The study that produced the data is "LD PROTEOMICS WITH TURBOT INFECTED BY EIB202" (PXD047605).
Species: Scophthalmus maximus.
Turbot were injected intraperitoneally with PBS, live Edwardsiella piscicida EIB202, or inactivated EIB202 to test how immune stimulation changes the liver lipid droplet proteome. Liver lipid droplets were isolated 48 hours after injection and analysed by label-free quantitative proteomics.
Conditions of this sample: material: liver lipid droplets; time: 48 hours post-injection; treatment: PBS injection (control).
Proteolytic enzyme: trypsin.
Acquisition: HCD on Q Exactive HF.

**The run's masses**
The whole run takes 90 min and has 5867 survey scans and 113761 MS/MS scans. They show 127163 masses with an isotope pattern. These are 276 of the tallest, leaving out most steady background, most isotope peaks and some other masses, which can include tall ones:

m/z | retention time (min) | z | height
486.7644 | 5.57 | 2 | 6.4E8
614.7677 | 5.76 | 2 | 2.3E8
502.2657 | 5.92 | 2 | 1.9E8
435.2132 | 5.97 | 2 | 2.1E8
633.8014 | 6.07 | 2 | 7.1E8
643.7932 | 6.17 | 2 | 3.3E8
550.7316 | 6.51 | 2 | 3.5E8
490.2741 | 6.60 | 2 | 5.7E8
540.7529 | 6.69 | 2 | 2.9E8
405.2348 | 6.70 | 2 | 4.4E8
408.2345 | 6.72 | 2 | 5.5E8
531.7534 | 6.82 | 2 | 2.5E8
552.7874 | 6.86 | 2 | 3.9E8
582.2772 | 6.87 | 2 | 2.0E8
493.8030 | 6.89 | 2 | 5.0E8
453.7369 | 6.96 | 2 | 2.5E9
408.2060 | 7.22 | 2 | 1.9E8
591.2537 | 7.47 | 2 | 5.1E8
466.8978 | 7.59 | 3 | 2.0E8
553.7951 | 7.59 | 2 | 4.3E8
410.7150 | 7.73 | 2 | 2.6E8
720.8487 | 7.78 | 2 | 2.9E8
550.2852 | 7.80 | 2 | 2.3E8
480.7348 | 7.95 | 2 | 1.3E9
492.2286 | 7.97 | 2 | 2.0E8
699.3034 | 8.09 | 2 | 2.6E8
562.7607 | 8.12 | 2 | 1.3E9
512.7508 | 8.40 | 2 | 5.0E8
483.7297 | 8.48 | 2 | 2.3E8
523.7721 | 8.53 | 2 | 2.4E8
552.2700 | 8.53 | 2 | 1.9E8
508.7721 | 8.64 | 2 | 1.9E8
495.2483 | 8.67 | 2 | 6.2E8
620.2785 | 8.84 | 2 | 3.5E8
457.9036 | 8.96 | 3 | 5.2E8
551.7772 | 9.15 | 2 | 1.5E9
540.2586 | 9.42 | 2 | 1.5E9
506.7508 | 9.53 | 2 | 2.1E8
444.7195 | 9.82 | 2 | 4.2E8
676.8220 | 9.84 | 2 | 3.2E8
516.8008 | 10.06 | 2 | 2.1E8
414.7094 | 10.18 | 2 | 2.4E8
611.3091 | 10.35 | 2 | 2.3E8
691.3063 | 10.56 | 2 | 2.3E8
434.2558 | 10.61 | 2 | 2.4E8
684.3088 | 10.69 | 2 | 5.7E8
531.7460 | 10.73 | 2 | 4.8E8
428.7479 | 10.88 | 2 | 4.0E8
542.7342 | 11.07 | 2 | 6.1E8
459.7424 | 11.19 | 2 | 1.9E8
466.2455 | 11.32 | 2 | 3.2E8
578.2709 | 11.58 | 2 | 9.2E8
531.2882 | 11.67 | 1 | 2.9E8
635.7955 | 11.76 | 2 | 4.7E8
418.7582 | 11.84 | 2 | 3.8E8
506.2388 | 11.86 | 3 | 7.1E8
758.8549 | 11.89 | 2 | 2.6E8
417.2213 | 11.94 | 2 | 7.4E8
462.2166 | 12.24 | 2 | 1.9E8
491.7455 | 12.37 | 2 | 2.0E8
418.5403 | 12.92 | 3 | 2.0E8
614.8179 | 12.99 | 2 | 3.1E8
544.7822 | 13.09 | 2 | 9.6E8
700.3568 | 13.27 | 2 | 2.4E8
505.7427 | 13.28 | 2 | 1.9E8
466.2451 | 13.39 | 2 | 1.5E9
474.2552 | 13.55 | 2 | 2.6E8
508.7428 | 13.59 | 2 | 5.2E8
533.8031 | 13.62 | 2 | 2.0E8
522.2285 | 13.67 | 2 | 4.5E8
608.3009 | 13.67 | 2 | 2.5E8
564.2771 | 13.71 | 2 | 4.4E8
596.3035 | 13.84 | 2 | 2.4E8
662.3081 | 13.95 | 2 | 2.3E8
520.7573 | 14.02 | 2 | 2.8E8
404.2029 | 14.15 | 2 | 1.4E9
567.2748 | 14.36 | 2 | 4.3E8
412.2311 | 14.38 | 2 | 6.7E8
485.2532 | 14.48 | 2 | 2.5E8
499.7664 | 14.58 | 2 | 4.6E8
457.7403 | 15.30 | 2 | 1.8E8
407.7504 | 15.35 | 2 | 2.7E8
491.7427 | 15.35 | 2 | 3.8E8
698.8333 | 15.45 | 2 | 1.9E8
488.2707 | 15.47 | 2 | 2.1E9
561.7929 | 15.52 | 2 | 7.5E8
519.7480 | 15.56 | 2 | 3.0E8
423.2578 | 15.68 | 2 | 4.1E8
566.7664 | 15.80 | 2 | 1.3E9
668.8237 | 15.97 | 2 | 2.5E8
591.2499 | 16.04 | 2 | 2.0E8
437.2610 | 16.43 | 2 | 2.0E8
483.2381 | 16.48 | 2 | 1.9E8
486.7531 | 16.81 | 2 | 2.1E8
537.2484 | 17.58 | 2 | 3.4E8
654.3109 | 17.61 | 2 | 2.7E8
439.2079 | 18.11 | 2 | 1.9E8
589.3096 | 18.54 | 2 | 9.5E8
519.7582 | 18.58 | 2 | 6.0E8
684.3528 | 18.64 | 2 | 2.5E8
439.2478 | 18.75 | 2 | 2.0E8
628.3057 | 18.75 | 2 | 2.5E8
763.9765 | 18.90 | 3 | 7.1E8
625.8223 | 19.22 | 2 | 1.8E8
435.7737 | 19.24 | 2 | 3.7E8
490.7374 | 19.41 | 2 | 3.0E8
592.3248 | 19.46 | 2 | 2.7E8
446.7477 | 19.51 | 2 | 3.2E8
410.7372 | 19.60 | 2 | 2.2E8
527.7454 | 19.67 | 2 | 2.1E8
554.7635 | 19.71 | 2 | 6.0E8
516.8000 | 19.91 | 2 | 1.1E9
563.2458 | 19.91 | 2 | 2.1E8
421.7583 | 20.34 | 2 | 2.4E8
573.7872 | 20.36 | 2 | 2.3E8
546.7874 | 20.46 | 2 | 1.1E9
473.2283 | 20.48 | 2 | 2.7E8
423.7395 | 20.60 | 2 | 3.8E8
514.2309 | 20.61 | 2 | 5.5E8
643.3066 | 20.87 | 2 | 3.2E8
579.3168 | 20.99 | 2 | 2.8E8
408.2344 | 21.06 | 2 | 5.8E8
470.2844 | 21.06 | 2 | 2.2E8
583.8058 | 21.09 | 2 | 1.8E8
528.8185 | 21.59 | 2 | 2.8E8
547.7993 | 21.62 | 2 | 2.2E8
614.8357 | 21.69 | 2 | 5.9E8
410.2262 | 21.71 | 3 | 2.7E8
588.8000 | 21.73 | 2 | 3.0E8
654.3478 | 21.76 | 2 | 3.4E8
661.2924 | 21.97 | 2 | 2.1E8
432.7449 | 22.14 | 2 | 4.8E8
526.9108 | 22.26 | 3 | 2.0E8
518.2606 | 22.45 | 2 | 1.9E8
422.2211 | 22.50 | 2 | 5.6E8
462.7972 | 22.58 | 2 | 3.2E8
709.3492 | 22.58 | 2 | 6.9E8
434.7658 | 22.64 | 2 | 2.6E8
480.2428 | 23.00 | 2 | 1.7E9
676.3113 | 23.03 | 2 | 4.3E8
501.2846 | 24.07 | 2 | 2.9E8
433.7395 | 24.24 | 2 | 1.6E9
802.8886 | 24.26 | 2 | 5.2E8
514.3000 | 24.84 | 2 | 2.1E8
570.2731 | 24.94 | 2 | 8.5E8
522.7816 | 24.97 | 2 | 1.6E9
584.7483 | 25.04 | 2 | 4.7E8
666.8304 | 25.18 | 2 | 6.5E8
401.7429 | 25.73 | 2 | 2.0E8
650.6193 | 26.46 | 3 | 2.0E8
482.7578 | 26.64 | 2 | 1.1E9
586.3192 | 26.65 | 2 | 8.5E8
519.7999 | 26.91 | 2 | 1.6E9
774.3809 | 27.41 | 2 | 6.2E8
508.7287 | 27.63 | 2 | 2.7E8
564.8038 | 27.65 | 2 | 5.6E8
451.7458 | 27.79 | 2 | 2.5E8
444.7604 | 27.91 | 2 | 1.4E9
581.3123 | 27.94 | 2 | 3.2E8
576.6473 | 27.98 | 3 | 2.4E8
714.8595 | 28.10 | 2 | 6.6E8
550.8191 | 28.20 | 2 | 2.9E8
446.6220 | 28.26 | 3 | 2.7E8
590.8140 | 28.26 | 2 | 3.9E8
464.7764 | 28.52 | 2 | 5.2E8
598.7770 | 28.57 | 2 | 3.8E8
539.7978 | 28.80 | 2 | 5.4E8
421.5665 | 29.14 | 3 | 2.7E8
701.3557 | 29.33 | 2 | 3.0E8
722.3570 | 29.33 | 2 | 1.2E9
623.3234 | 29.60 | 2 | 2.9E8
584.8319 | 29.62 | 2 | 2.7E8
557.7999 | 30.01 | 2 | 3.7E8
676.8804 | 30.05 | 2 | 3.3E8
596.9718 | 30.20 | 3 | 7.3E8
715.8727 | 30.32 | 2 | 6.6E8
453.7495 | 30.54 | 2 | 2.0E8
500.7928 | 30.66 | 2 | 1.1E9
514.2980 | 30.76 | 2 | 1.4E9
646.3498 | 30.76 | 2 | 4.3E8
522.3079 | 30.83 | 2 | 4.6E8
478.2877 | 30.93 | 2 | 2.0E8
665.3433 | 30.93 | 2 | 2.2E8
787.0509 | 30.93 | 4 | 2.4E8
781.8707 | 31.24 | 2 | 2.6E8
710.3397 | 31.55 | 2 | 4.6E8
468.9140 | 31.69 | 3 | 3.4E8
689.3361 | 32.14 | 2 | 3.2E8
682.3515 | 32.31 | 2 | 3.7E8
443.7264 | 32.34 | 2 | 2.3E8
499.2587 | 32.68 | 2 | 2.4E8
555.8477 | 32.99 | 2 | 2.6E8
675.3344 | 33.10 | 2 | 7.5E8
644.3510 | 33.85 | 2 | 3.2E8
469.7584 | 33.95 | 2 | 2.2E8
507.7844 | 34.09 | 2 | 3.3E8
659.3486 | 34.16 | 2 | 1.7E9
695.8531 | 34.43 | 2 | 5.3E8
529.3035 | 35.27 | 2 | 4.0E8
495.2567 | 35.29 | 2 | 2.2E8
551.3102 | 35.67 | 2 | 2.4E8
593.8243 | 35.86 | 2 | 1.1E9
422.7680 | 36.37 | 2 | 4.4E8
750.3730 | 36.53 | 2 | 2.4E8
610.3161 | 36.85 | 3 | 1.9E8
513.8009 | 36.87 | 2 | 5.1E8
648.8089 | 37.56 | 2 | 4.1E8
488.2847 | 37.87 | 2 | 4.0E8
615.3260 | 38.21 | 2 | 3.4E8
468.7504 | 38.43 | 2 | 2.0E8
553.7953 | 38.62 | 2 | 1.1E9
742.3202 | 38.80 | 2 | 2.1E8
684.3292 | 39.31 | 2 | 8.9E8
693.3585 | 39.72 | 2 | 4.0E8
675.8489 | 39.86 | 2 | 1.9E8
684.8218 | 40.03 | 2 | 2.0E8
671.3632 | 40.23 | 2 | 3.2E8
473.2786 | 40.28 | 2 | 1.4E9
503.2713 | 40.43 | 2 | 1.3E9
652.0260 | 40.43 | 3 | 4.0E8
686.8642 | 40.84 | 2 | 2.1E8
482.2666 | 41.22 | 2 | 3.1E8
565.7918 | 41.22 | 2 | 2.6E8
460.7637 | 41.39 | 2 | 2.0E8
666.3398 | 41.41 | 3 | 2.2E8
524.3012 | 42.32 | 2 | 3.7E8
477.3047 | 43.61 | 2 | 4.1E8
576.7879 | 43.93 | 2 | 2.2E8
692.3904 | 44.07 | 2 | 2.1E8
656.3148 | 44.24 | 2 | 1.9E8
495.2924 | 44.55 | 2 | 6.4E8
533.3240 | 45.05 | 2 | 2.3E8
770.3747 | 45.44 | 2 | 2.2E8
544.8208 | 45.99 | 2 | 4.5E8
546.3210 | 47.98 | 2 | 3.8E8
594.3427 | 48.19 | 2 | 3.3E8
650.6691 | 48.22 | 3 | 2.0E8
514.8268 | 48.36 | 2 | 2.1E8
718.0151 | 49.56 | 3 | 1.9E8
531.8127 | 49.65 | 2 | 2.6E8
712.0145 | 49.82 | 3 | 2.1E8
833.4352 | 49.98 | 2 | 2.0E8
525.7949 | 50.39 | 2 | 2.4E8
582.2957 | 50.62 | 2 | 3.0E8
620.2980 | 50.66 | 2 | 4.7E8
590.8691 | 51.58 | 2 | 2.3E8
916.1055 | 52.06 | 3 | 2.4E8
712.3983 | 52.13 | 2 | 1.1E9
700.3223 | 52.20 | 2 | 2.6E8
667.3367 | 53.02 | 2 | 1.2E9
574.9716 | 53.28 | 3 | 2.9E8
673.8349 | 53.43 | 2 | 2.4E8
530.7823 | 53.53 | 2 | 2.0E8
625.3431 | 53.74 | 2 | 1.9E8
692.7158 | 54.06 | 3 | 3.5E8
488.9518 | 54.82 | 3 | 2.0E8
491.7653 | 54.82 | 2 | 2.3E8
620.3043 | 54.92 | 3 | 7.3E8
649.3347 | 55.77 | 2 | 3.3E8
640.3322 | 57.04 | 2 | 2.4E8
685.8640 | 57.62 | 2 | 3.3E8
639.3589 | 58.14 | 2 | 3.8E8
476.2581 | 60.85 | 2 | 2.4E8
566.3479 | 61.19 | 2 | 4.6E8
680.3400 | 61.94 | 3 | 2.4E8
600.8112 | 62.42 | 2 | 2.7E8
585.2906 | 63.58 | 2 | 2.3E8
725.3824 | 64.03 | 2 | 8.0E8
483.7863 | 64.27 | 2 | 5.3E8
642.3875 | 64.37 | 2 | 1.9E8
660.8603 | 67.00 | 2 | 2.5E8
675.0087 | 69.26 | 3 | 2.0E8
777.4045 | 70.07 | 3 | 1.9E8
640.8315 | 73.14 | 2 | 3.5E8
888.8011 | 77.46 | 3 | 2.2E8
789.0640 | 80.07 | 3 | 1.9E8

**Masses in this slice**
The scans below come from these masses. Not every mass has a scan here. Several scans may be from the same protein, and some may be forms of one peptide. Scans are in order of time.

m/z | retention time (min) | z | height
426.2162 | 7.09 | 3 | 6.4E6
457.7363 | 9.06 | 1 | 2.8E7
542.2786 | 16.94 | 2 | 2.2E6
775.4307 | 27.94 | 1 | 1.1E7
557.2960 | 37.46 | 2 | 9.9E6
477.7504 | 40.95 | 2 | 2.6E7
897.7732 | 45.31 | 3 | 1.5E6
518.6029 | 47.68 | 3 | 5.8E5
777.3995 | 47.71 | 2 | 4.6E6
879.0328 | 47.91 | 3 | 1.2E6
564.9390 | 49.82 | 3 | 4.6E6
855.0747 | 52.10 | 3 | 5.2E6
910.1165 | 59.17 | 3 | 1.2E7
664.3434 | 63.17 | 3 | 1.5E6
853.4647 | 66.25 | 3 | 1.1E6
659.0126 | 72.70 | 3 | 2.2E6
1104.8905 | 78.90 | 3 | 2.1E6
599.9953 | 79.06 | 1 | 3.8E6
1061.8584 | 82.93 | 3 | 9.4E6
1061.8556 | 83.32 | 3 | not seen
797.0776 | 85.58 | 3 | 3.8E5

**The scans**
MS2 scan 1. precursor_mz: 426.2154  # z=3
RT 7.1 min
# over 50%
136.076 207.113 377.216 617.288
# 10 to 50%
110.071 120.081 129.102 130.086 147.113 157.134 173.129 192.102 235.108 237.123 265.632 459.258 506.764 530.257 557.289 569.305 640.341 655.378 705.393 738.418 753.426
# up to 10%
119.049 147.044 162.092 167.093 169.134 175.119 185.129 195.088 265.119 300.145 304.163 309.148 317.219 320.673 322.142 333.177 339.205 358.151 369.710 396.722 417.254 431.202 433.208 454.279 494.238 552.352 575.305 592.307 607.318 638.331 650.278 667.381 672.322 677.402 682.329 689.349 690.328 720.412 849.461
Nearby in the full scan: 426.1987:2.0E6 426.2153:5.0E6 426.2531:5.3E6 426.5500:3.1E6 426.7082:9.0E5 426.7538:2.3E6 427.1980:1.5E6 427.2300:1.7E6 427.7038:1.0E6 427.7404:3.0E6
Labelled peaks: 147.11: y1 +K, 459.26: y5, 655.38: y7 +PV, 396.72: y8^2 +H, 849.46: y9 +G, 506.76: y10^2 +Y, 557.29: y11^2 +T, 265.12: b2 +YT, 129.10: y1-18, 130.09: y1-17, 237.12: a2, 358.15: internal YGH, 110.07: imm(H), 136.08: imm(Y)
Matches: {"YTYGHPVPGSAK": "99%"}
Protein: Alpha-2-macroglobulin (SMAX5B_008390, A0A2U9B3I5)
Probable second peptide in the scan: SFSPEER (2+), giving 175.12: y1, 235.11: b2, 304.16: y2, 322.14: b3, 433.21: y3, 530.26: y4, 617.29: y5

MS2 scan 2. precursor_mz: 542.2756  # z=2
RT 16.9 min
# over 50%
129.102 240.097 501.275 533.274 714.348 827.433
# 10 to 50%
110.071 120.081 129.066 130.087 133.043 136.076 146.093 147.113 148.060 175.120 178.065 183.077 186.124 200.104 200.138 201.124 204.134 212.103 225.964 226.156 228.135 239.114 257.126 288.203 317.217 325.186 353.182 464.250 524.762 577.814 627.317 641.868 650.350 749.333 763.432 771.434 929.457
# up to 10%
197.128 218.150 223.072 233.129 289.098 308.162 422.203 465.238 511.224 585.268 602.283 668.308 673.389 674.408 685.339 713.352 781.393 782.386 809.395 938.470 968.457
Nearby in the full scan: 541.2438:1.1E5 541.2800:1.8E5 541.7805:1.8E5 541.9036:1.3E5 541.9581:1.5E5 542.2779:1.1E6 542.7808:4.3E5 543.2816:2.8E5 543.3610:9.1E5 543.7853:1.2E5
Labelled peaks: 147.11: y1 +K, 204.13: y2 +G, 317.22: y3 +I, 464.25: y4 +M[Oxidation], 627.32: y5 +Y, 714.35: y6 +S, 827.43: y7 +I, 257.13: b2 +QQ, 129.10: y1-18, 130.09: y1-17, 186.12: y2-18, 650.35: y6-64, 763.43: y7-64, 938.47: y8-17, 239.11: b2-18, 240.10: b2-17, 353.18: b3-17, 749.33: b6-18, 533.27: parent-18^2, 201.12: internal IS, 511.22: internal ISYM[Oxidation], 136.08: imm(Y)
Matches: {"QQISYM[Oxidation]IGK": "90%"}
Protein: Alpha-2-macroglobulin (SMAX5B_008390, A0A2U9B3I5)

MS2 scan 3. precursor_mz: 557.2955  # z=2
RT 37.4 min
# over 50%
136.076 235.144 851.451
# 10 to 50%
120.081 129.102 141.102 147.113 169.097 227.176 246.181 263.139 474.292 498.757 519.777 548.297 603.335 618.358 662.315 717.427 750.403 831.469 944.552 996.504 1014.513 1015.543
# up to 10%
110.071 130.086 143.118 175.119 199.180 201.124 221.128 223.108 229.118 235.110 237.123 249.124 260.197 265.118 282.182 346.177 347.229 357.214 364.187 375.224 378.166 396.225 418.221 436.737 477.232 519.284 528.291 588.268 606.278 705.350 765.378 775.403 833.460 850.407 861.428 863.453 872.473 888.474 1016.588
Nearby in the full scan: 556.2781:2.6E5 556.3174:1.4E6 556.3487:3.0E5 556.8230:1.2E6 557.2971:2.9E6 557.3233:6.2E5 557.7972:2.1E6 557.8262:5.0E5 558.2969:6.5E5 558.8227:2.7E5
Labelled peaks: 147.11: y1 +K, 246.18: y2 +V, 375.22: y3 +E, 474.29: y4 +V, 603.34: y5 +E, 750.40: y6 +F, 851.45: y7 +T, 1014.51: y8 +Y, 263.14: b2 +VY, 364.19: b3 +T, 129.10: y1-18, 130.09: y1-17, 357.21: y3-18, 996.50: y8-18, 498.76: y8-18^2, 346.18: b3-18, 235.14: a2, 201.12: internal EV-28, 221.13: internal TF-28, 229.12: internal EV, 237.12: internal YT-28, 249.12: internal TF, 265.12: internal YT, 378.17: internal TFE, 477.23: internal TFEV, 120.08: imm(F), 136.08: imm(Y)
Matches: {"VYTFEVEVK": "99%"}
Protein: Alpha-2-macroglobulin (SMAX5B_008390, A0A2U9B3I5)

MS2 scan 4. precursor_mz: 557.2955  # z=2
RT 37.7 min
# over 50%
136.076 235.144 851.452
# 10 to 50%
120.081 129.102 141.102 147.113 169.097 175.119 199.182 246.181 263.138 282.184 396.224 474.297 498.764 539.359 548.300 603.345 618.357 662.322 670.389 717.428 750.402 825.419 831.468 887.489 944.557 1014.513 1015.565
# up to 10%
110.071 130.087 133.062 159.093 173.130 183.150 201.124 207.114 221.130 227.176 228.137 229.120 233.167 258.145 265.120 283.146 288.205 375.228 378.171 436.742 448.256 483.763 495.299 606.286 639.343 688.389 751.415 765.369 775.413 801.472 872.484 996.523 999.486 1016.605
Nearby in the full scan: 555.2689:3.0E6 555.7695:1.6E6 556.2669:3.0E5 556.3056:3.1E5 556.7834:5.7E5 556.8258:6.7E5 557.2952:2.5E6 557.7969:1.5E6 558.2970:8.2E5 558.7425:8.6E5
The same precursor as scan 3 and at about the same time. Recurring here: scan 3's b2, y1, y2, y3, y4, y6, y7 and y8.
Labelled peaks: 147.11: y1 +K, 246.18: y2 +V, 375.23: y3 +E, 474.30: y4 +V, 750.40: y6 +FE, 851.45: y7 +T, 1014.51: y8 +Y, 263.14: b2 +VY, 129.10: y1-18, 130.09: y1-17, 235.14: a2, 201.12: internal EV-28, 229.12: internal EV, 265.12: internal YT, 120.08: imm(F), 136.08: imm(Y)
Matches: {"VYTFEVEVK": "99%"}
Protein: Alpha-2-macroglobulin (SMAX5B_008390, A0A2U9B3I5)

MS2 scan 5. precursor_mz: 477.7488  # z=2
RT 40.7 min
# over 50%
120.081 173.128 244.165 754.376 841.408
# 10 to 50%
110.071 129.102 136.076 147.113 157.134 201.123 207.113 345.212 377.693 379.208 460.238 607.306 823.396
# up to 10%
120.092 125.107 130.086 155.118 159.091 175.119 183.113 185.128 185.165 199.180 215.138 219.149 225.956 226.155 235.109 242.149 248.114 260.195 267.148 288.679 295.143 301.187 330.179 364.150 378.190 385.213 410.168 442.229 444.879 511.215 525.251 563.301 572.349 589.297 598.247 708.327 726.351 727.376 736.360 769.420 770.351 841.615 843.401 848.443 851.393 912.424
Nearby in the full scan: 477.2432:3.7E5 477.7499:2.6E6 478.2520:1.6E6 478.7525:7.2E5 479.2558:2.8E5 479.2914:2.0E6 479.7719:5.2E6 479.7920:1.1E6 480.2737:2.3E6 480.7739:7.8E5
Labelled peaks: 147.11: y1 +K, 244.17: y2 +P, 345.21: y3 +T, 460.24: y4 +D, 607.31: y5 +F, 754.38: y6 +F, 377.69: y6^2, 841.41: y7 +S, 201.12: b2 +LS, 129.10: y1-18, 130.09: y1-17, 226.16: y2-18, 442.23: y4-18, 589.30: y5-18, 736.36: y6-18, 823.40: y7-18, 183.11: b2-18, 330.18: b3-18, 173.13: a2, 207.11: internal SF-28, 235.11: internal SF, 267.15: internal FF-28, 295.14: internal FF, 364.15: internal FDT, 410.17: internal FFD, 511.22: internal FFDT, 120.08: imm(F)
Matches: {"LSFFDTPK": "99%"}
Protein: Alpha-2-macroglobulin (SMAX5B_008390, A0A2U9B3I5)

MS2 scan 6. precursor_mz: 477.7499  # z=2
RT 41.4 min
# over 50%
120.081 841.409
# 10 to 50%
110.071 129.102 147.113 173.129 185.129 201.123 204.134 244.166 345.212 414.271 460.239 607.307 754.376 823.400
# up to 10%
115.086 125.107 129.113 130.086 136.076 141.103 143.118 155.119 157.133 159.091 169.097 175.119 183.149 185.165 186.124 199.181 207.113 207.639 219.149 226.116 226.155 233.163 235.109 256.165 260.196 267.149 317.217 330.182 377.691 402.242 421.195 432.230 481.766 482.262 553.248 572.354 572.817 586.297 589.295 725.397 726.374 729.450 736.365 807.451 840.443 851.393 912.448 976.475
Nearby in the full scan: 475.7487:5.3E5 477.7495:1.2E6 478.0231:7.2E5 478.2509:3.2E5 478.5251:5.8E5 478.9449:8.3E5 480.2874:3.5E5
The same precursor as scan 5. Recurring here: that scan's y1, y2, y3, y4, y5, y6, y6^2 and y7.
Labelled peaks: 147.11: y1 +K, 244.17: y2 +P, 345.21: y3 +T, 460.24: y4 +D, 607.31: y5 +F, 754.38: y6 +F, 377.69: y6^2, 841.41: y7 +S, 201.12: b2 +LS, 129.10: y1-18, 130.09: y1-17, 226.16: y2-18, 589.30: y5-18, 736.37: y6-18, 823.40: y7-18, 330.18: b3-18, 173.13: a2, 207.11: internal SF-28, 235.11: internal SF, 120.08: imm(F)
Matches: {"LSFFDTPK": "99%"}
Protein: Alpha-2-macroglobulin (SMAX5B_008390, A0A2U9B3I5)

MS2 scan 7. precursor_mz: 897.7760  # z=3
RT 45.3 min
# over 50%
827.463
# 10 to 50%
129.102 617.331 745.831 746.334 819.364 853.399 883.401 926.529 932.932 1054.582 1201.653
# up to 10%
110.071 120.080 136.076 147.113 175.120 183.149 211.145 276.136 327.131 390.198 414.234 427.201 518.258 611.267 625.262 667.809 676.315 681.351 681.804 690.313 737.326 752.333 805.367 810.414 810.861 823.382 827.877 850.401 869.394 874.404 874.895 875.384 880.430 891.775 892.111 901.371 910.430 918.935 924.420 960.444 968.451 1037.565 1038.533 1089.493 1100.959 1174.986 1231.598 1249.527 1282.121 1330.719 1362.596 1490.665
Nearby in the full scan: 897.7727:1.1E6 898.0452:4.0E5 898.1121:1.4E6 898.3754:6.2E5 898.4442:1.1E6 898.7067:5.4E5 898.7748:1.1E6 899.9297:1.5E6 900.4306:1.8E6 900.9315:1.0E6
Labelled peaks: 147.11: y1 +K, 390.20: y3 +NE, 518.26: y4 +Q, 617.33: y5 +V, 827.46: y7 +PI, 414.23: y7^2, 926.53: y8 +V, 1054.58: y9 +Q, 1201.65: y10 +F, 1231.60: y20^2, 1282.12: y21^2 +T, 676.32: b6, 823.38: b7 +F, 960.44: b8 +H, 1089.49: b9 +E, 1249.53: b10 +C[Carbamidomethyl], 625.26: b10^2, 1362.60: b11 +L, 681.80: b11^2, 1490.67: b12 +Q, 745.83: b12^2, 819.36: b13^2 +F, 883.40: b14^2 +Q, 932.93: b15^2 +V, 129.10: y1-18, 1037.57: y9-17, 805.37: b7-18, 737.33: b12-17^2, 810.86: b13-17^2, 874.40: b14-18^2, 874.90: b14-17^2, 924.42: b15-17^2, 891.78: parent-18^3, 892.11: parent-17^3, 183.15: internal PI-28, 211.15: internal PI, 276.14: internal QF, 110.07: imm(H), 120.08: imm(F), 746.33: b12^2+i
Matches: {"KTTSEEFHEC[Carbamidomethyl]LQFQVPIVQNEK": "99%"}
Protein: Alpha-2-macroglobulin (SMAX5B_008390, A0A2U9B3I5)

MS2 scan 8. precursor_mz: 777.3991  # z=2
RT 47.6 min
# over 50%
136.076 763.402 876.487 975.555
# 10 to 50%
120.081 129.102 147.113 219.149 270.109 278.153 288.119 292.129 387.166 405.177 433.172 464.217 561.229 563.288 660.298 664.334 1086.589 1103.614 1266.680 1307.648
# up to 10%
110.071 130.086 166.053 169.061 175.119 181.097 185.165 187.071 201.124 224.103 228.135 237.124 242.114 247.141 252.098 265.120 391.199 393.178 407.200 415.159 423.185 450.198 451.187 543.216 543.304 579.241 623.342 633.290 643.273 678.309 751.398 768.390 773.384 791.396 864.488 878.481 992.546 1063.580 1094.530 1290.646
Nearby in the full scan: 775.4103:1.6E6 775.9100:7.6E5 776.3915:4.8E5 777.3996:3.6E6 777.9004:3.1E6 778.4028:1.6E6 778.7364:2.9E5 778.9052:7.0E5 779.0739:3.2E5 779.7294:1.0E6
Labelled peaks: 147.11: y1 +K, 278.15: y2 +M, 407.20: y3 +E, 464.22: y4 +G, 563.29: y5 +V, 664.33: y6 +T, 763.40: y7 +V, 876.49: y8 +I, 975.56: y9 +V, 1103.61: y10 +Q, 1266.68: y11 +Y, 187.07: b2 +EG, 288.12: b3 +T, 451.19: b4 +Y, 579.24: b5 +Q, 678.31: b6 +V, 791.40: b7 +I, 129.10: y1-18, 130.09: y1-17, 1086.59: y10-17, 543.30: y10-18^2, 169.06: b2-18, 270.11: b3-18, 433.17: b4-18, 561.23: b5-18, 660.30: b6-18, 773.38: b7-18, 423.19: a4, 768.39: parent-18^2, 201.12: internal VT, 228.14: internal QV, 237.12: internal TY-28, 265.12: internal TY, 292.13: internal YQ, 391.20: internal YQV, 393.18: internal TYQ, 450.20: internal GTYQ, 136.08: imm(Y)
Matches: {"EGTYQVIVTVGEMK": "99%"}
Protein: Alpha-2-macroglobulin (SMAX5B_008390, A0A2U9B3I5)

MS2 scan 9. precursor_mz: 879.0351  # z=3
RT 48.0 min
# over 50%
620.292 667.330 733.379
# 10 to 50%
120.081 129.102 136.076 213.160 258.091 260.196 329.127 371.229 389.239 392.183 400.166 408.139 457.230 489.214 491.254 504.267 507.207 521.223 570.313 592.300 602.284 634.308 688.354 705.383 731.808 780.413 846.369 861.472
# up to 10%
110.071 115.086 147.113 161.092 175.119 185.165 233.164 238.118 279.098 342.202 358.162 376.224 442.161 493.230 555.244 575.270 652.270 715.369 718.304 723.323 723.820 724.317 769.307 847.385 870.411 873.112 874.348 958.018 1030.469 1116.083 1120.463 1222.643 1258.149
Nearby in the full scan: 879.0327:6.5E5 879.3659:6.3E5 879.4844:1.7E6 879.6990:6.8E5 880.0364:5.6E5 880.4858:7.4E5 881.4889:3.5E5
Labelled peaks: 161.09: y2 +AA, 489.21: y5 +PC[Carbamidomethyl]A, 652.27: y6 +Y, 392.18: b3 +IYD, 555.24: b4 +Y, 718.30: b5 +Y, 846.37: b6 +Q, 136.08: imm(Y)
Matches: {"IYDYYQPSDQTETDYTYPC[Carbamidomethyl]AAA": "90%"}
Protein: a variant or close relative of Alpha-2-macroglobulin (SMAX5B_008390, A0A2U9B3I5)

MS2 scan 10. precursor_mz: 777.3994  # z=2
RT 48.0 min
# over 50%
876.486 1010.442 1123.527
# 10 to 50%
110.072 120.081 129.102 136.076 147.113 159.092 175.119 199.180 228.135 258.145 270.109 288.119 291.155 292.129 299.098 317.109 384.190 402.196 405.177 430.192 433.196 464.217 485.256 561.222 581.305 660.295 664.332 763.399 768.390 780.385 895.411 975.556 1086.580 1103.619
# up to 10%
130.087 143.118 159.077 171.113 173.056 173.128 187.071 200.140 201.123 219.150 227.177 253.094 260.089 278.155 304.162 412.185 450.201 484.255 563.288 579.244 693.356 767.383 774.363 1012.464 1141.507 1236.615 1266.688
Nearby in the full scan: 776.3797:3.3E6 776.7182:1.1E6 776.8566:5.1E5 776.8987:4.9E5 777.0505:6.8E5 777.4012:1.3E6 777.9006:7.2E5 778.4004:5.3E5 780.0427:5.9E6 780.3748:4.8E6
The same precursor as scan 8 and at about the same time. The peaks in common include that scan's y4, y5, y6, y7, y8, y9, y10 and y11.
Labelled peaks: 147.11: y1 +K, 278.16: y2 +M, 464.22: y4 +GE, 563.29: y5 +V, 664.33: y6 +T, 763.40: y7 +V, 876.49: y8 +I, 975.56: y9 +V, 1103.62: y10 +Q, 1266.69: y11 +Y, 187.07: b2 +EG, 288.12: b3 +T, 579.24: b5 +YQ, 129.10: y1-18, 130.09: y1-17, 1086.58: y10-17, 270.11: b3-18, 561.22: b5-18, 660.30: b6-18, 774.36: b7-17, 159.08: a2, 768.39: parent-18^2, 258.15: internal TVG, 450.20: internal GTYQ, 136.08: imm(Y)
Matches: {"EGTYQVIVTVGEMK": "99%"}
Protein: Alpha-2-macroglobulin (SMAX5B_008390, A0A2U9B3I5)

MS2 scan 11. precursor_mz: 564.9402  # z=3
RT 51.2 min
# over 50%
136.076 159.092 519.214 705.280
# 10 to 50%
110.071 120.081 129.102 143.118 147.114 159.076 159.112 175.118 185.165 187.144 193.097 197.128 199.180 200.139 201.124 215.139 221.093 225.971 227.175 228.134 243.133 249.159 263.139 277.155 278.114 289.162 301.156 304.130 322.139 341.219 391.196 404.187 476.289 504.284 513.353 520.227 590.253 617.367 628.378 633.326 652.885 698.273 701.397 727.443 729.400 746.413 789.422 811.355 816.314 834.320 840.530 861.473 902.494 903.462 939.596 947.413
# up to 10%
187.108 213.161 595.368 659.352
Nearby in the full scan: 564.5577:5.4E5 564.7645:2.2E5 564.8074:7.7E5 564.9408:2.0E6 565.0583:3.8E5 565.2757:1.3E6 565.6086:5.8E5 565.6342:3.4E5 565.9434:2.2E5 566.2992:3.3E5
Labelled peaks: 175.12: y1 +R, 289.16: y2 +N, 404.19: y3 +D, 519.21: y4 +D, 590.25: y5 +A, 705.28: y6 +D, 834.32: y7 +E, 947.41: y8 +L, 277.16: b2 +LY, 391.20: b3 +N, 504.28: b4 +I, 617.37: b5 +I, 746.41: b6 +E, 816.31: y7-18, 249.16: a2, 476.29: a4, 199.18: internal II-28, 200.14: internal NI-28, 215.14: internal IE-28, 227.18: internal II, 228.13: internal NI, 243.13: internal IE, 278.11: internal YN, 341.22: internal NII, 136.08: imm(Y)
Matches: {"LYNIIELEDADDNR": "99%"}
Protein: Alpha-2-macroglobulin (SMAX5B_008390, A0A2U9B3I5)

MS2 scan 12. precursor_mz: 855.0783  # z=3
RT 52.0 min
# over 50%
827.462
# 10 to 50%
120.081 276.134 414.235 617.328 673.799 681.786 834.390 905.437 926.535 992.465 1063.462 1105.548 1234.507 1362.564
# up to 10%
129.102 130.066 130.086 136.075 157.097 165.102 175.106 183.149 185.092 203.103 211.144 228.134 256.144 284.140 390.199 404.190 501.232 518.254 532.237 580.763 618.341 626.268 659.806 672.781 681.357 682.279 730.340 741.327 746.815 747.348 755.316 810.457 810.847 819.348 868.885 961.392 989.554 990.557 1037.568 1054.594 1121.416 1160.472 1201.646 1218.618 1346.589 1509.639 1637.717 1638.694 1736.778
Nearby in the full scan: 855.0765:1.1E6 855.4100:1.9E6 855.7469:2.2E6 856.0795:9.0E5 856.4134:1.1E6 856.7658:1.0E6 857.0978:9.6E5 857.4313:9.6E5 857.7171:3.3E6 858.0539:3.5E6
Compared with scan 7, the neutral mass is about 128.09 Da lighter. Recurring here: that scan's y3, y4, y5, y7, y7^2, y8, y9 and y10. Shifted by that mass, divided by the ion's charge: that scan's b9 to 961.39 (b8 here), b10 to 1121.42 (b9 here), b11 to 1234.51 (b10 here), b12 to 1362.56 (b11 here), b12^2 to 681.79 (b11^2 here).
Labelled peaks: 390.20: y3 +NEK, 518.25: y4 +Q, 617.33: y5 +V, 827.46: y7 +PI, 414.24: y7^2, 926.54: y8 +V, 1054.59: y9 +Q, 1201.65: y10 +F, 203.10: b2 +TT, 961.39: b8, 1121.42: b9 +C[Carbamidomethyl], 1234.51: b10 +L, 1362.56: b11 +Q, 681.79: b11^2, 1509.64: b12 +F, 755.32: b12^2, 819.35: b13^2 +Q, 1736.78: b14 +V, 868.89: b14^2, 129.10: y1-18, 130.09: y1-17, 130.07: y2-17^2, 501.23: y4-17, 1037.57: y9-17, 185.09: b2-18, 672.78: b11-18^2, 746.82: b12-17^2, 810.85: b13-17^2, 175.11: a2, 183.15: internal PI-28, 211.14: internal PI, 228.13: internal QV, 276.13: internal QF, 404.19: internal QFQ, 681.36: internal PIVQNE, 120.08: imm(F)
Matches: {"TTSEEFHEC[Carbamidomethyl]LQFQVPIVQNEK": "99%"}
Protein: Alpha-2-macroglobulin (SMAX5B_008390, A0A2U9B3I5)

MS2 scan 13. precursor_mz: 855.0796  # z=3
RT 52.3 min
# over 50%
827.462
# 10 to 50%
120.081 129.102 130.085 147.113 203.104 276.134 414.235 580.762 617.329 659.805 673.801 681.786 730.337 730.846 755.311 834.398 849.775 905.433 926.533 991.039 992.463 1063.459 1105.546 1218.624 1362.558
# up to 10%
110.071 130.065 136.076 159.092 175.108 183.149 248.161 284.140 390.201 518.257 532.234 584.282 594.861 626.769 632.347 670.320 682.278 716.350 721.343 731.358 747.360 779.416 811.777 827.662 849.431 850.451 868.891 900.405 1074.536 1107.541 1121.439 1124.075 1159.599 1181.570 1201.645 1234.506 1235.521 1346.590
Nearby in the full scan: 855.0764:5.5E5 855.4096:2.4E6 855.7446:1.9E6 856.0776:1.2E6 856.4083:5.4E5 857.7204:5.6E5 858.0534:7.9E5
The same precursor as scan 12 and at about the same time. Recurring here: that scan's b14^2, y3, y4, y5, y7, y7^2, y8 and y10.
Labelled peaks: 147.11: y1 +K, 390.20: y3 +NE, 518.26: y4 +Q, 617.33: y5 +V, 827.46: y7 +PI, 414.24: y7^2, 926.53: y8 +V, 1201.65: y10 +FQ, 203.10: b2 +TT, 1121.44: b9, 1234.51: b10 +L, 1362.56: b11 +Q, 681.79: b11^2, 755.31: b12^2 +F, 868.89: b14^2 +QV, 129.10: y1-18, 130.09: y1-17, 175.11: a2, 110.07: imm(H), 120.08: imm(F)
Matches: {"TTSEEFHEC[Carbamidomethyl]LQFQVPIVQNEK": "99%"}
Protein: Alpha-2-macroglobulin (SMAX5B_008390, A0A2U9B3I5)

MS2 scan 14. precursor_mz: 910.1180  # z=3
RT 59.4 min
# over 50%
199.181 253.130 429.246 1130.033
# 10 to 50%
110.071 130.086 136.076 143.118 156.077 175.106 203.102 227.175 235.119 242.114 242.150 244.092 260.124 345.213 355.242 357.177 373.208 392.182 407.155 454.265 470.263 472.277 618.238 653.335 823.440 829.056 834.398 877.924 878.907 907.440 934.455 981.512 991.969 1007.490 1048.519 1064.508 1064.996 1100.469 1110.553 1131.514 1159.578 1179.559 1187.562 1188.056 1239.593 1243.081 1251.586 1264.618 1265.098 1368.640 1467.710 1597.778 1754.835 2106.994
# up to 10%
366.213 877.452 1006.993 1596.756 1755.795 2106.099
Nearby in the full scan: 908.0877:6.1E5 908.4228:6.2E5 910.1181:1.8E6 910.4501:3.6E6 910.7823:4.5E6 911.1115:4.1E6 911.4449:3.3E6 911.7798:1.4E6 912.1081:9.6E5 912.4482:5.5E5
Labelled peaks: 429.25: y4, 653.34: y6 +SH, 823.44: y8 +GI, 981.51: y10 +GT, 1110.55: y11 +E, 1239.59: y12 +E, 1368.64: y13 +E, 1467.71: y14 +V, 1596.76: y15 +E, 834.40: y16^2 +A, 1754.84: y17 +S, 877.92: y17^2, 934.46: y18^2 +L, 991.97: y19^2 +D, 1048.52: y20^2 +L, 1130.03: y21^2 +Y, 1187.56: y22^2 +D, 1251.59: y23^2 +Q, 227.18: b2 +IL, 470.26: b4 +QD, 130.09: y1-17, 1243.08: y23-17^2, 199.18: a2, 235.12: internal HP, 242.15: internal LQ, 244.09: internal QD, 357.18: internal LQD, 392.18: internal DYL, 407.16: internal QDY, 110.07: imm(H), 136.08: imm(Y), 1188.06: y22^2+i
Matches: {"ILQDYLDLSAEVEEEGTGISHPQGK": "99%"}
Protein: Alpha-2-macroglobulin (SMAX5B_008390, A0A2U9B3I5)

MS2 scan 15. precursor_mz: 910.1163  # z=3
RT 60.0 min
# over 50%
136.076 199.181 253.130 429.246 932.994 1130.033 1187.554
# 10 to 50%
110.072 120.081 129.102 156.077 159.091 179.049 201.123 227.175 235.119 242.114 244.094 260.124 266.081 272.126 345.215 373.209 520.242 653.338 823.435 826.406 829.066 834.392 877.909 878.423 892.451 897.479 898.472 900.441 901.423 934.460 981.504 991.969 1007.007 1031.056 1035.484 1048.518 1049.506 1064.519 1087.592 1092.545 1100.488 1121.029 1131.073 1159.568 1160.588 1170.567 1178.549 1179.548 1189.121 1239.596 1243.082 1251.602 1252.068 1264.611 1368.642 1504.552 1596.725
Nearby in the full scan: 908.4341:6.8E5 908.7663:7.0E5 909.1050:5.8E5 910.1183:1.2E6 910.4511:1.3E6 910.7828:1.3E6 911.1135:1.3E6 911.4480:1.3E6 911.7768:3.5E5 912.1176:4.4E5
The same precursor as scan 14. The peaks in common include that scan's y16^2, y17^2, y18^2, y19^2, y20^2, y21^2, y22^2 and y23^2.
Labelled peaks: 429.25: y4, 653.34: y6 +SH, 823.44: y8 +GI, 981.50: y10 +GT, 1239.60: y12 +EE, 1368.64: y13 +E, 1596.73: y15 +EV, 834.39: y16^2 +A, 877.91: y17^2 +S, 934.46: y18^2 +L, 991.97: y19^2 +D, 1048.52: y20^2 +L, 1130.03: y21^2 +Y, 1187.55: y22^2 +D, 1251.60: y23^2 +Q, 227.18: b2 +IL, 129.10: y1-18, 1092.55: y11-18, 1121.03: y21-18^2, 1178.55: y22-18^2, 1243.08: y23-17^2, 199.18: a2, 201.12: internal LS, 235.12: internal HP, 244.09: internal QD, 520.24: internal LQDY, 110.07: imm(H), 136.08: imm(Y)
Matches: {"ILQDYLDLSAEVEEEGTGISHPQGK": "99%"}
Protein: Alpha-2-macroglobulin (SMAX5B_008390, A0A2U9B3I5)

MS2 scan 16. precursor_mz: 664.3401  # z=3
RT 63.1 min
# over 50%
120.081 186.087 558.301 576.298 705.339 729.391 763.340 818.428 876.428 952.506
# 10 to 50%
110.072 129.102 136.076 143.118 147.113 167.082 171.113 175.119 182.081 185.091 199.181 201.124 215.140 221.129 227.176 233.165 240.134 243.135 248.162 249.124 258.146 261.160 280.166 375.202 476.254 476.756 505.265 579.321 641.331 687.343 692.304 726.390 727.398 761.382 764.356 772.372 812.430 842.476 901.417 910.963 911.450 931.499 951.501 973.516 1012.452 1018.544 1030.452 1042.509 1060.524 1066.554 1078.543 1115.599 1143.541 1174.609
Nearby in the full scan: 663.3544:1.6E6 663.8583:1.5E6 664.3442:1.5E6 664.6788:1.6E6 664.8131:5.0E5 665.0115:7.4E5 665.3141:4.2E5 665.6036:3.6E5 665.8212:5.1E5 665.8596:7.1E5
Labelled peaks: 147.11: y1 +K, 248.16: y2 +T, 505.27: y5 +GAE, 576.30: y6 +A, 705.34: y7 +E, 818.43: y8 +L, 931.50: y9 +L, 1018.54: y10 +S, 1115.60: y11 +P, 558.30: y11^2, 692.30: b6, 763.34: b7 +A, 876.43: b8 +I, 1060.52: b10 +PS, 129.10: y1-18, 687.34: y7-18, 812.43: b8-64, 1042.51: b10-18, 136.08: imm(Y)
Matches: {"GPQYM[Oxidation]VAIPSLLEAGAETK": "95%"}
Protein: Alpha-2-macroglobulin (SMAX5B_008390, A0A2U9B3I5)

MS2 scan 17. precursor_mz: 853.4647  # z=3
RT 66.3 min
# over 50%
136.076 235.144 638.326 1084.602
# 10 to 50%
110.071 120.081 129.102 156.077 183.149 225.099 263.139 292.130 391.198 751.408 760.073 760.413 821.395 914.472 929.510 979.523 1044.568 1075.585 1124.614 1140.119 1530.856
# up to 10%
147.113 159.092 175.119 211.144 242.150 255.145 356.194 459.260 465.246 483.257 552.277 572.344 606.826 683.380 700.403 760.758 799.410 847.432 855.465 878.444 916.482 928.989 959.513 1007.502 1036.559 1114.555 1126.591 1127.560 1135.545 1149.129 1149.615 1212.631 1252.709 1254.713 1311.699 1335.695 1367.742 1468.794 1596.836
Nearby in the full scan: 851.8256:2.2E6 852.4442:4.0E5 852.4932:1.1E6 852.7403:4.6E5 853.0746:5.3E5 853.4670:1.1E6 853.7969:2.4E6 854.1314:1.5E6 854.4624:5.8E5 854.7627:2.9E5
Labelled peaks: 156.08: y1 +H, 255.15: y2 +V, 356.19: y3 +T, 638.33: y6 +PGQ, 751.41: y7 +L, 914.47: y8 +Y, 1124.61: y10 +PI, 1252.71: y11 +K, 1367.74: y12 +D, 1468.79: y13 +T, 1596.84: y14 +Q, 855.47: y15^2 +I, 928.99: y16^2 +F, 979.52: y17^2 +T, 1084.60: y19^2 +PL, 263.14: b2 +VY, 391.20: b3 +Q, 1075.59: y19-18^2, 1140.12: y20-17^2, 235.14: a2, 183.15: internal PL-28, 211.14: internal PL, 242.15: internal IQ, 292.13: internal YQ, 459.26: internal PLTF, 483.26: internal PGQTV, 572.34: internal PLTFI, 700.40: internal PLTFIQ, 110.07: imm(H), 120.08: imm(F), 136.08: imm(Y)
Matches: {"VYQPLTFIQTDKPIYLPGQTVH": "99%"}
Protein: Alpha-2-macroglobulin (SMAX5B_008390, A0A2U9B3I5)

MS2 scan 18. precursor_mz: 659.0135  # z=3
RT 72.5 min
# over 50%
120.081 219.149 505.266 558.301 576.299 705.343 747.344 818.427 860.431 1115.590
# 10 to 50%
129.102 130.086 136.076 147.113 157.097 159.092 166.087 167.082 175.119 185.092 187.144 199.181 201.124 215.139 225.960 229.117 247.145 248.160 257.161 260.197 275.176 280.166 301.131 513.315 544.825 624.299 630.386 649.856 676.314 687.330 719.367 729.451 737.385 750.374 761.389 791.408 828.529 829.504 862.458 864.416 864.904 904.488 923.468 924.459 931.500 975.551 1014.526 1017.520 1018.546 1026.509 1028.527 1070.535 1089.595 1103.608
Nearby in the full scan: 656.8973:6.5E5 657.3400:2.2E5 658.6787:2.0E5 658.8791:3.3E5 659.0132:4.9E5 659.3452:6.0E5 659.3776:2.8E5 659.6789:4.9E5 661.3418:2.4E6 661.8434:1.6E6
Relative to scan 16, the neutral mass is about 15.98 Da lighter. Recurring here: that scan's y2, y5, y6, y7, y8, y10, y11 and y11^2. Moved by the same mass: that scan's b6 to 676.31, b7 to 747.34, b8 to 860.43.
Labelled peaks: 147.11: y1 +K, 248.16: y2 +T, 505.27: y5 +GAE, 576.30: y6 +A, 705.34: y7 +E, 818.43: y8 +L, 1018.55: y10 +SL, 1115.59: y11 +P, 558.30: y11^2, 676.31: b6, 747.34: b7 +A, 860.43: b8 +I, 129.10: y1-18, 130.09: y1-17, 687.33: y7-18, 1026.51: b10-18, 157.10: internal PS-28, 167.08: internal PS-18, 185.09: internal PS, 201.12: internal SL, 136.08: imm(Y)
Matches: {"GPQYMVAIPSLLEAGAETK": "99%"}
Protein: Alpha-2-macroglobulin (SMAX5B_008390, A0A2U9B3I5)

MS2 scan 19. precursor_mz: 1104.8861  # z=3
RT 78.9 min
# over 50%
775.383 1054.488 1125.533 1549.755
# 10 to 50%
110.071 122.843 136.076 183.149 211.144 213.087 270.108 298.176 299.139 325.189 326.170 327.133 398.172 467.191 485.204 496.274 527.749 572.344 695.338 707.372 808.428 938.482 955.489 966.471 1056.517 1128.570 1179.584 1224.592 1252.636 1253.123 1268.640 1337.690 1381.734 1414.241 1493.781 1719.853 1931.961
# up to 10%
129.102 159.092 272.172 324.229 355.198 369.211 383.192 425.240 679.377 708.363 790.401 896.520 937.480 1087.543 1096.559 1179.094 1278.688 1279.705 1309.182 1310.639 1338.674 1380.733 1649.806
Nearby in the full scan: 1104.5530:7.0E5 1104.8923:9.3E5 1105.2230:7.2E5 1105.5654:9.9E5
Labelled peaks: 1054.49: y8, 527.75: y8^2, 1125.53: y9 +A, 1224.59: y10 +V, 1337.69: y11 +I, 1549.76: y13 +PD, 775.38: y13^2, 1719.85: y15 +GI, 1931.96: y17 +PD, 966.47: y17^2, 1128.57: y20^2 +PLN, 1179.09: y21^2 +T, 1252.64: y22^2 +F, 1309.18: y23^2 +I, 1414.24: y25^2 +PI, 327.13: b2 +YY, 398.17: b3 +A, 485.20: b4 +S, 695.34: b6 +PI, 808.43: b7 +I, 955.49: b8 +F, 1380.73: b12, 1649.81: b15 +PDG, 129.10: y1-18, 467.19: b4-18, 790.40: b7-18, 937.48: b8-18, 299.14: a2, 183.15: internal PI-28, 211.14: internal PI, 213.09: internal PD, 270.11: internal PDG, 298.18: internal SPI, 324.23: internal PII, 325.19: internal PLN, 326.17: internal IPD, 369.21: internal ASPI, 383.19: internal PDGI, 425.24: internal PDIV, 572.34: internal PIIFT, 136.08: imm(Y), 938.48: b8-18+i, 1381.73: b12+i
Matches: {"YYASPIIFTPLNPDGIPDIVAPC[Carbamidomethyl]YEETKK as its M+1 isotope": "99%"}
Protein: Alpha-2-macroglobulin (SMAX5B_008390, A0A2U9B3I5)

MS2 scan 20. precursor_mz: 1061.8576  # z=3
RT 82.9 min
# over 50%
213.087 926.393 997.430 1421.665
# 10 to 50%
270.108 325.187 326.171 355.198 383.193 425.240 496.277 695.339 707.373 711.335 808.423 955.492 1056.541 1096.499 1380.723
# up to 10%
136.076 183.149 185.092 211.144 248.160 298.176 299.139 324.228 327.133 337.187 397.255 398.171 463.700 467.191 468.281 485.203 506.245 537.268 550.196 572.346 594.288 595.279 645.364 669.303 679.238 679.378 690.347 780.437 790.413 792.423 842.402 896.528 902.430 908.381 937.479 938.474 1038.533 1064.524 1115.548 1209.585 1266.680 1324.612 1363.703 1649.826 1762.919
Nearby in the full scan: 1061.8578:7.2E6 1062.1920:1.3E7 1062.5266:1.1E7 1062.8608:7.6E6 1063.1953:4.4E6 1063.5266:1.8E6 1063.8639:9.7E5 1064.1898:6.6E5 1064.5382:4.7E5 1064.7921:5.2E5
Labelled peaks: 248.16: y2 +TK, 506.25: y4 +EE, 669.30: y5 +Y, 926.39: y7 +PC[Carbamidomethyl], 463.70: y7^2, 997.43: y8 +A, 1096.50: y9 +V, 1209.59: y10 +I, 1324.61: y11 +D, 1421.67: y12 +P, 711.34: y12^2, 902.43: y16^2, 1064.52: y19^2 +PLN, 327.13: b2 +YY, 398.17: b3 +A, 485.20: b4 +S, 695.34: b6 +PI, 808.42: b7 +I, 955.49: b8 +F, 1056.54: b9 +T, 1266.68: b11 +PL, 1380.72: b12 +N, 1649.83: b15 +PDG, 1762.92: b16 +I, 908.38: y7-18, 467.19: b4-18, 790.41: b7-18, 937.48: b8-18, 1038.53: b9-18, 1363.70: b12-17, 299.14: a2, 183.15: internal PI-28, 185.09: internal SP, 211.14: internal PI, 213.09: internal PD, 270.11: internal PDG, 298.18: internal SPI, 324.23: internal PII, 325.19: internal PLN, 326.17: internal IPD, 383.19: internal PDGI, 425.24: internal PDIV, 496.28: internal PDIVA, 537.27: internal PLNPD, 550.20: internal PC[Carbamidomethyl]YE, 572.35: internal PIIFT, 594.29: internal PLNPDG, 679.24: internal PC[Carbamidomethyl]YEE, 136.08: imm(Y)
Matches: {"YYASPIIFTPLNPDGIPDIVAPC[Carbamidomethyl]YEETK": "99%"}
Protein: Alpha-2-macroglobulin (SMAX5B_008390, A0A2U9B3I5)

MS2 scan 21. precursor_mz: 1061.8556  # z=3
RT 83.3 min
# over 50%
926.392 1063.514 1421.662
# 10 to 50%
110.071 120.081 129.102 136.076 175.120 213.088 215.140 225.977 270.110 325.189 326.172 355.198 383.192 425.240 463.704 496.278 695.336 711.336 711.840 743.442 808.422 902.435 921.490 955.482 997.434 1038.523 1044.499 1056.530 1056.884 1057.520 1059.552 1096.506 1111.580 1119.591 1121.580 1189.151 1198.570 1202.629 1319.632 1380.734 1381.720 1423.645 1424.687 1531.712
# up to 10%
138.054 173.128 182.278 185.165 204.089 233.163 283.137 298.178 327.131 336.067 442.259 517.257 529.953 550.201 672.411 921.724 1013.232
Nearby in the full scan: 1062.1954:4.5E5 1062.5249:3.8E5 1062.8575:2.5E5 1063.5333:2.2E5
The same precursor as scan 20 and at about the same time. Recurring here: that scan's b12, y7, y7^2, y8, y9, y12, y12^2 and y16^2.
Labelled peaks: 926.39: y7, 463.70: y7^2, 997.43: y8 +A, 1096.51: y9 +V, 1421.66: y12 +PDI, 711.34: y12^2, 902.44: y16^2, 327.13: b2 +YY, 695.34: b6, 808.42: b7 +I, 955.48: b8 +F, 1056.53: b9 +T, 1380.73: b12 +PLN, 129.10: y1-18, 1038.52: b9-18, 270.11: internal PDG, 298.18: internal SPI, 325.19: internal PLN, 326.17: internal IPD, 383.19: internal PDGI, 425.24: internal PDIV, 496.28: internal PDIVA, 550.20: internal PC[Carbamidomethyl]YE, 120.08: imm(F), 136.08: imm(Y), 711.84: y12^2+i
Matches: {"YYASPIIFTPLNPDGIPDIVAPC[Carbamidomethyl]YEETK": "90%"}
Protein: Alpha-2-macroglobulin (SMAX5B_008390, A0A2U9B3I5)

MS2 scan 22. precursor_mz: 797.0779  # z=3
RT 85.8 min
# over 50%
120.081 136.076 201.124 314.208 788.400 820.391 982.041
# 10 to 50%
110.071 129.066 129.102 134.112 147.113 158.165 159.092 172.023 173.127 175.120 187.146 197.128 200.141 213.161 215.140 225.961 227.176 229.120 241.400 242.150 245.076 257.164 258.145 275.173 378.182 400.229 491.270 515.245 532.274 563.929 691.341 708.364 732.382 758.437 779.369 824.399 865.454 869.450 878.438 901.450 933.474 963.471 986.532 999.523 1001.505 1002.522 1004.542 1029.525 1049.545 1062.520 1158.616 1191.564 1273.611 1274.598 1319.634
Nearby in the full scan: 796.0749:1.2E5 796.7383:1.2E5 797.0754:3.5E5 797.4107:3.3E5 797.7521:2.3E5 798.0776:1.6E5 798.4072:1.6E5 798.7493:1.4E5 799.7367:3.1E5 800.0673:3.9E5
Labelled peaks: 147.11: y1 +K, 378.18: y3 +C[Carbamidomethyl]A, 491.27: y4 +I, 691.34: y6 +AE, 820.39: y7 +E, 933.47: y8 +I, 1062.52: y9 +E, 1191.56: y10 +E, 1319.63: y11 +Q, 824.40: y14^2 +SIQ, 215.14: b2 +IT, 129.10: y1-18, 200.14: y2-18, 201.12: y2-17, 197.13: b2-18, 187.15: a2
Matches: {"ITTLDVVSIQQEEIEAEIC[Carbamidomethyl]AK": "99%"}
Protein: Alpha-2-macroglobulin (SMAX5B_008390, A0A2U9B3I5)

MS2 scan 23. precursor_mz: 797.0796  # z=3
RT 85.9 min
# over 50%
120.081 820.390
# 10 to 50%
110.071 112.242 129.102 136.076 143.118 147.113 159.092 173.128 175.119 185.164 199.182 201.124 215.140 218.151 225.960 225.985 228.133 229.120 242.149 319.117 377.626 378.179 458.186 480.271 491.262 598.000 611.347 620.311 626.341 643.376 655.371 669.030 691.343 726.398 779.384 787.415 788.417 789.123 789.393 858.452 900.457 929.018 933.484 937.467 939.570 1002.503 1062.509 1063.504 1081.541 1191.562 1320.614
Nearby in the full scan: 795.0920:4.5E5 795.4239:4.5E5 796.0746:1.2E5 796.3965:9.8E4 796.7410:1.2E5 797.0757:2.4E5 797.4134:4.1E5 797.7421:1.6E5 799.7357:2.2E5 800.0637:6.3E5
Same precursor as scan 22 and at about the same time. The peaks in common include scan 22's y1, y3, y4, y6, y7, y8, y9 and y10.
Labelled peaks: 147.11: y1 +K, 218.15: y2 +A, 378.18: y3 +C[Carbamidomethyl], 491.26: y4 +I, 620.31: y5 +E, 691.34: y6 +A, 820.39: y7 +E, 933.48: y8 +I, 1062.51: y9 +E, 1191.56: y10 +E, 215.14: b2 +IT, 643.38: b6, 129.10: y1-18, 201.12: y2-17, 1063.50: y9+i
Matches: {"ITTLDVVSIQQEEIEAEIC[Carbamidomethyl]AK": "99%"}
Protein: Alpha-2-macroglobulin (SMAX5B_008390, A0A2U9B3I5)

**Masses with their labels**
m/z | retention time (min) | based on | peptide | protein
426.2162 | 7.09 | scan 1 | YTYGHPVPGSAK | Alpha-2-macroglobulin (A0A2U9B3I5)
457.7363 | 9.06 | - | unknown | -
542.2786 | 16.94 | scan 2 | QQISYM[Oxidation]IGK | Alpha-2-macroglobulin (A0A2U9B3I5)
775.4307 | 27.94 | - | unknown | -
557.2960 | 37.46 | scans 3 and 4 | VYTFEVEVK | Alpha-2-macroglobulin (A0A2U9B3I5)
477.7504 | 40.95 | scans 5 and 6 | LSFFDTPK | Alpha-2-macroglobulin (A0A2U9B3I5)
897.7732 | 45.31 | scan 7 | KTTSEEFHEC[Carbamidomethyl]LQFQVPIVQNEK | Alpha-2-macroglobulin (A0A2U9B3I5)
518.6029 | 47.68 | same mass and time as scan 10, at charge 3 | EGTYQVIVTVGEMK | Alpha-2-macroglobulin (A0A2U9B3I5)
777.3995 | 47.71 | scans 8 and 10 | EGTYQVIVTVGEMK | Alpha-2-macroglobulin (A0A2U9B3I5)
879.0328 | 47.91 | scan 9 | IYDYYQPSDQTETDYTYPC[Carbamidomethyl]AAA | a variant or close relative of Alpha-2-macroglobulin (A0A2U9B3I5)
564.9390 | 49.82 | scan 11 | LYNIIELEDADDNR | Alpha-2-macroglobulin (A0A2U9B3I5)
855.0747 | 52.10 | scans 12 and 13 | TTSEEFHEC[Carbamidomethyl]LQFQVPIVQNEK | Alpha-2-macroglobulin (A0A2U9B3I5)
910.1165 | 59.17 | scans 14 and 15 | ILQDYLDLSAEVEEEGTGISHPQGK | Alpha-2-macroglobulin (A0A2U9B3I5)
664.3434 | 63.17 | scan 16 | GPQYM[Oxidation]VAIPSLLEAGAETK | Alpha-2-macroglobulin (A0A2U9B3I5)
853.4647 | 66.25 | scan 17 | VYQPLTFIQTDKPIYLPGQTVH | Alpha-2-macroglobulin (A0A2U9B3I5)
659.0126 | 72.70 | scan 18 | GPQYMVAIPSLLEAGAETK | Alpha-2-macroglobulin (A0A2U9B3I5)
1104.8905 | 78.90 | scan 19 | YYASPIIFTPLNPDGIPDIVAPC[Carbamidomethyl]YEETKK as its M+1 isotope | Alpha-2-macroglobulin (A0A2U9B3I5)
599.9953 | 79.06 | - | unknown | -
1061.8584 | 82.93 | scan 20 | YYASPIIFTPLNPDGIPDIVAPC[Carbamidomethyl]YEETK | Alpha-2-macroglobulin (A0A2U9B3I5)
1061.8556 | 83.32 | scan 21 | YYASPIIFTPLNPDGIPDIVAPC[Carbamidomethyl]YEETK | Alpha-2-macroglobulin (A0A2U9B3I5)
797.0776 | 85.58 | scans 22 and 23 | ITTLDVVSIQQEEIEAEIC[Carbamidomethyl]AK | Alpha-2-macroglobulin (A0A2U9B3I5)

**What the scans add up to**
- Scans 1, 2, 3, 4, 5, 6, 7, 8, 9, 10, 11, 12, 13, 14, 15, 16, 17, 18, 19, 20, 21, 22 and 23: 15 peptides of Alpha-2-macroglobulin (SMAX5B_008390, A0A2U9B3I5) or of its close relatives.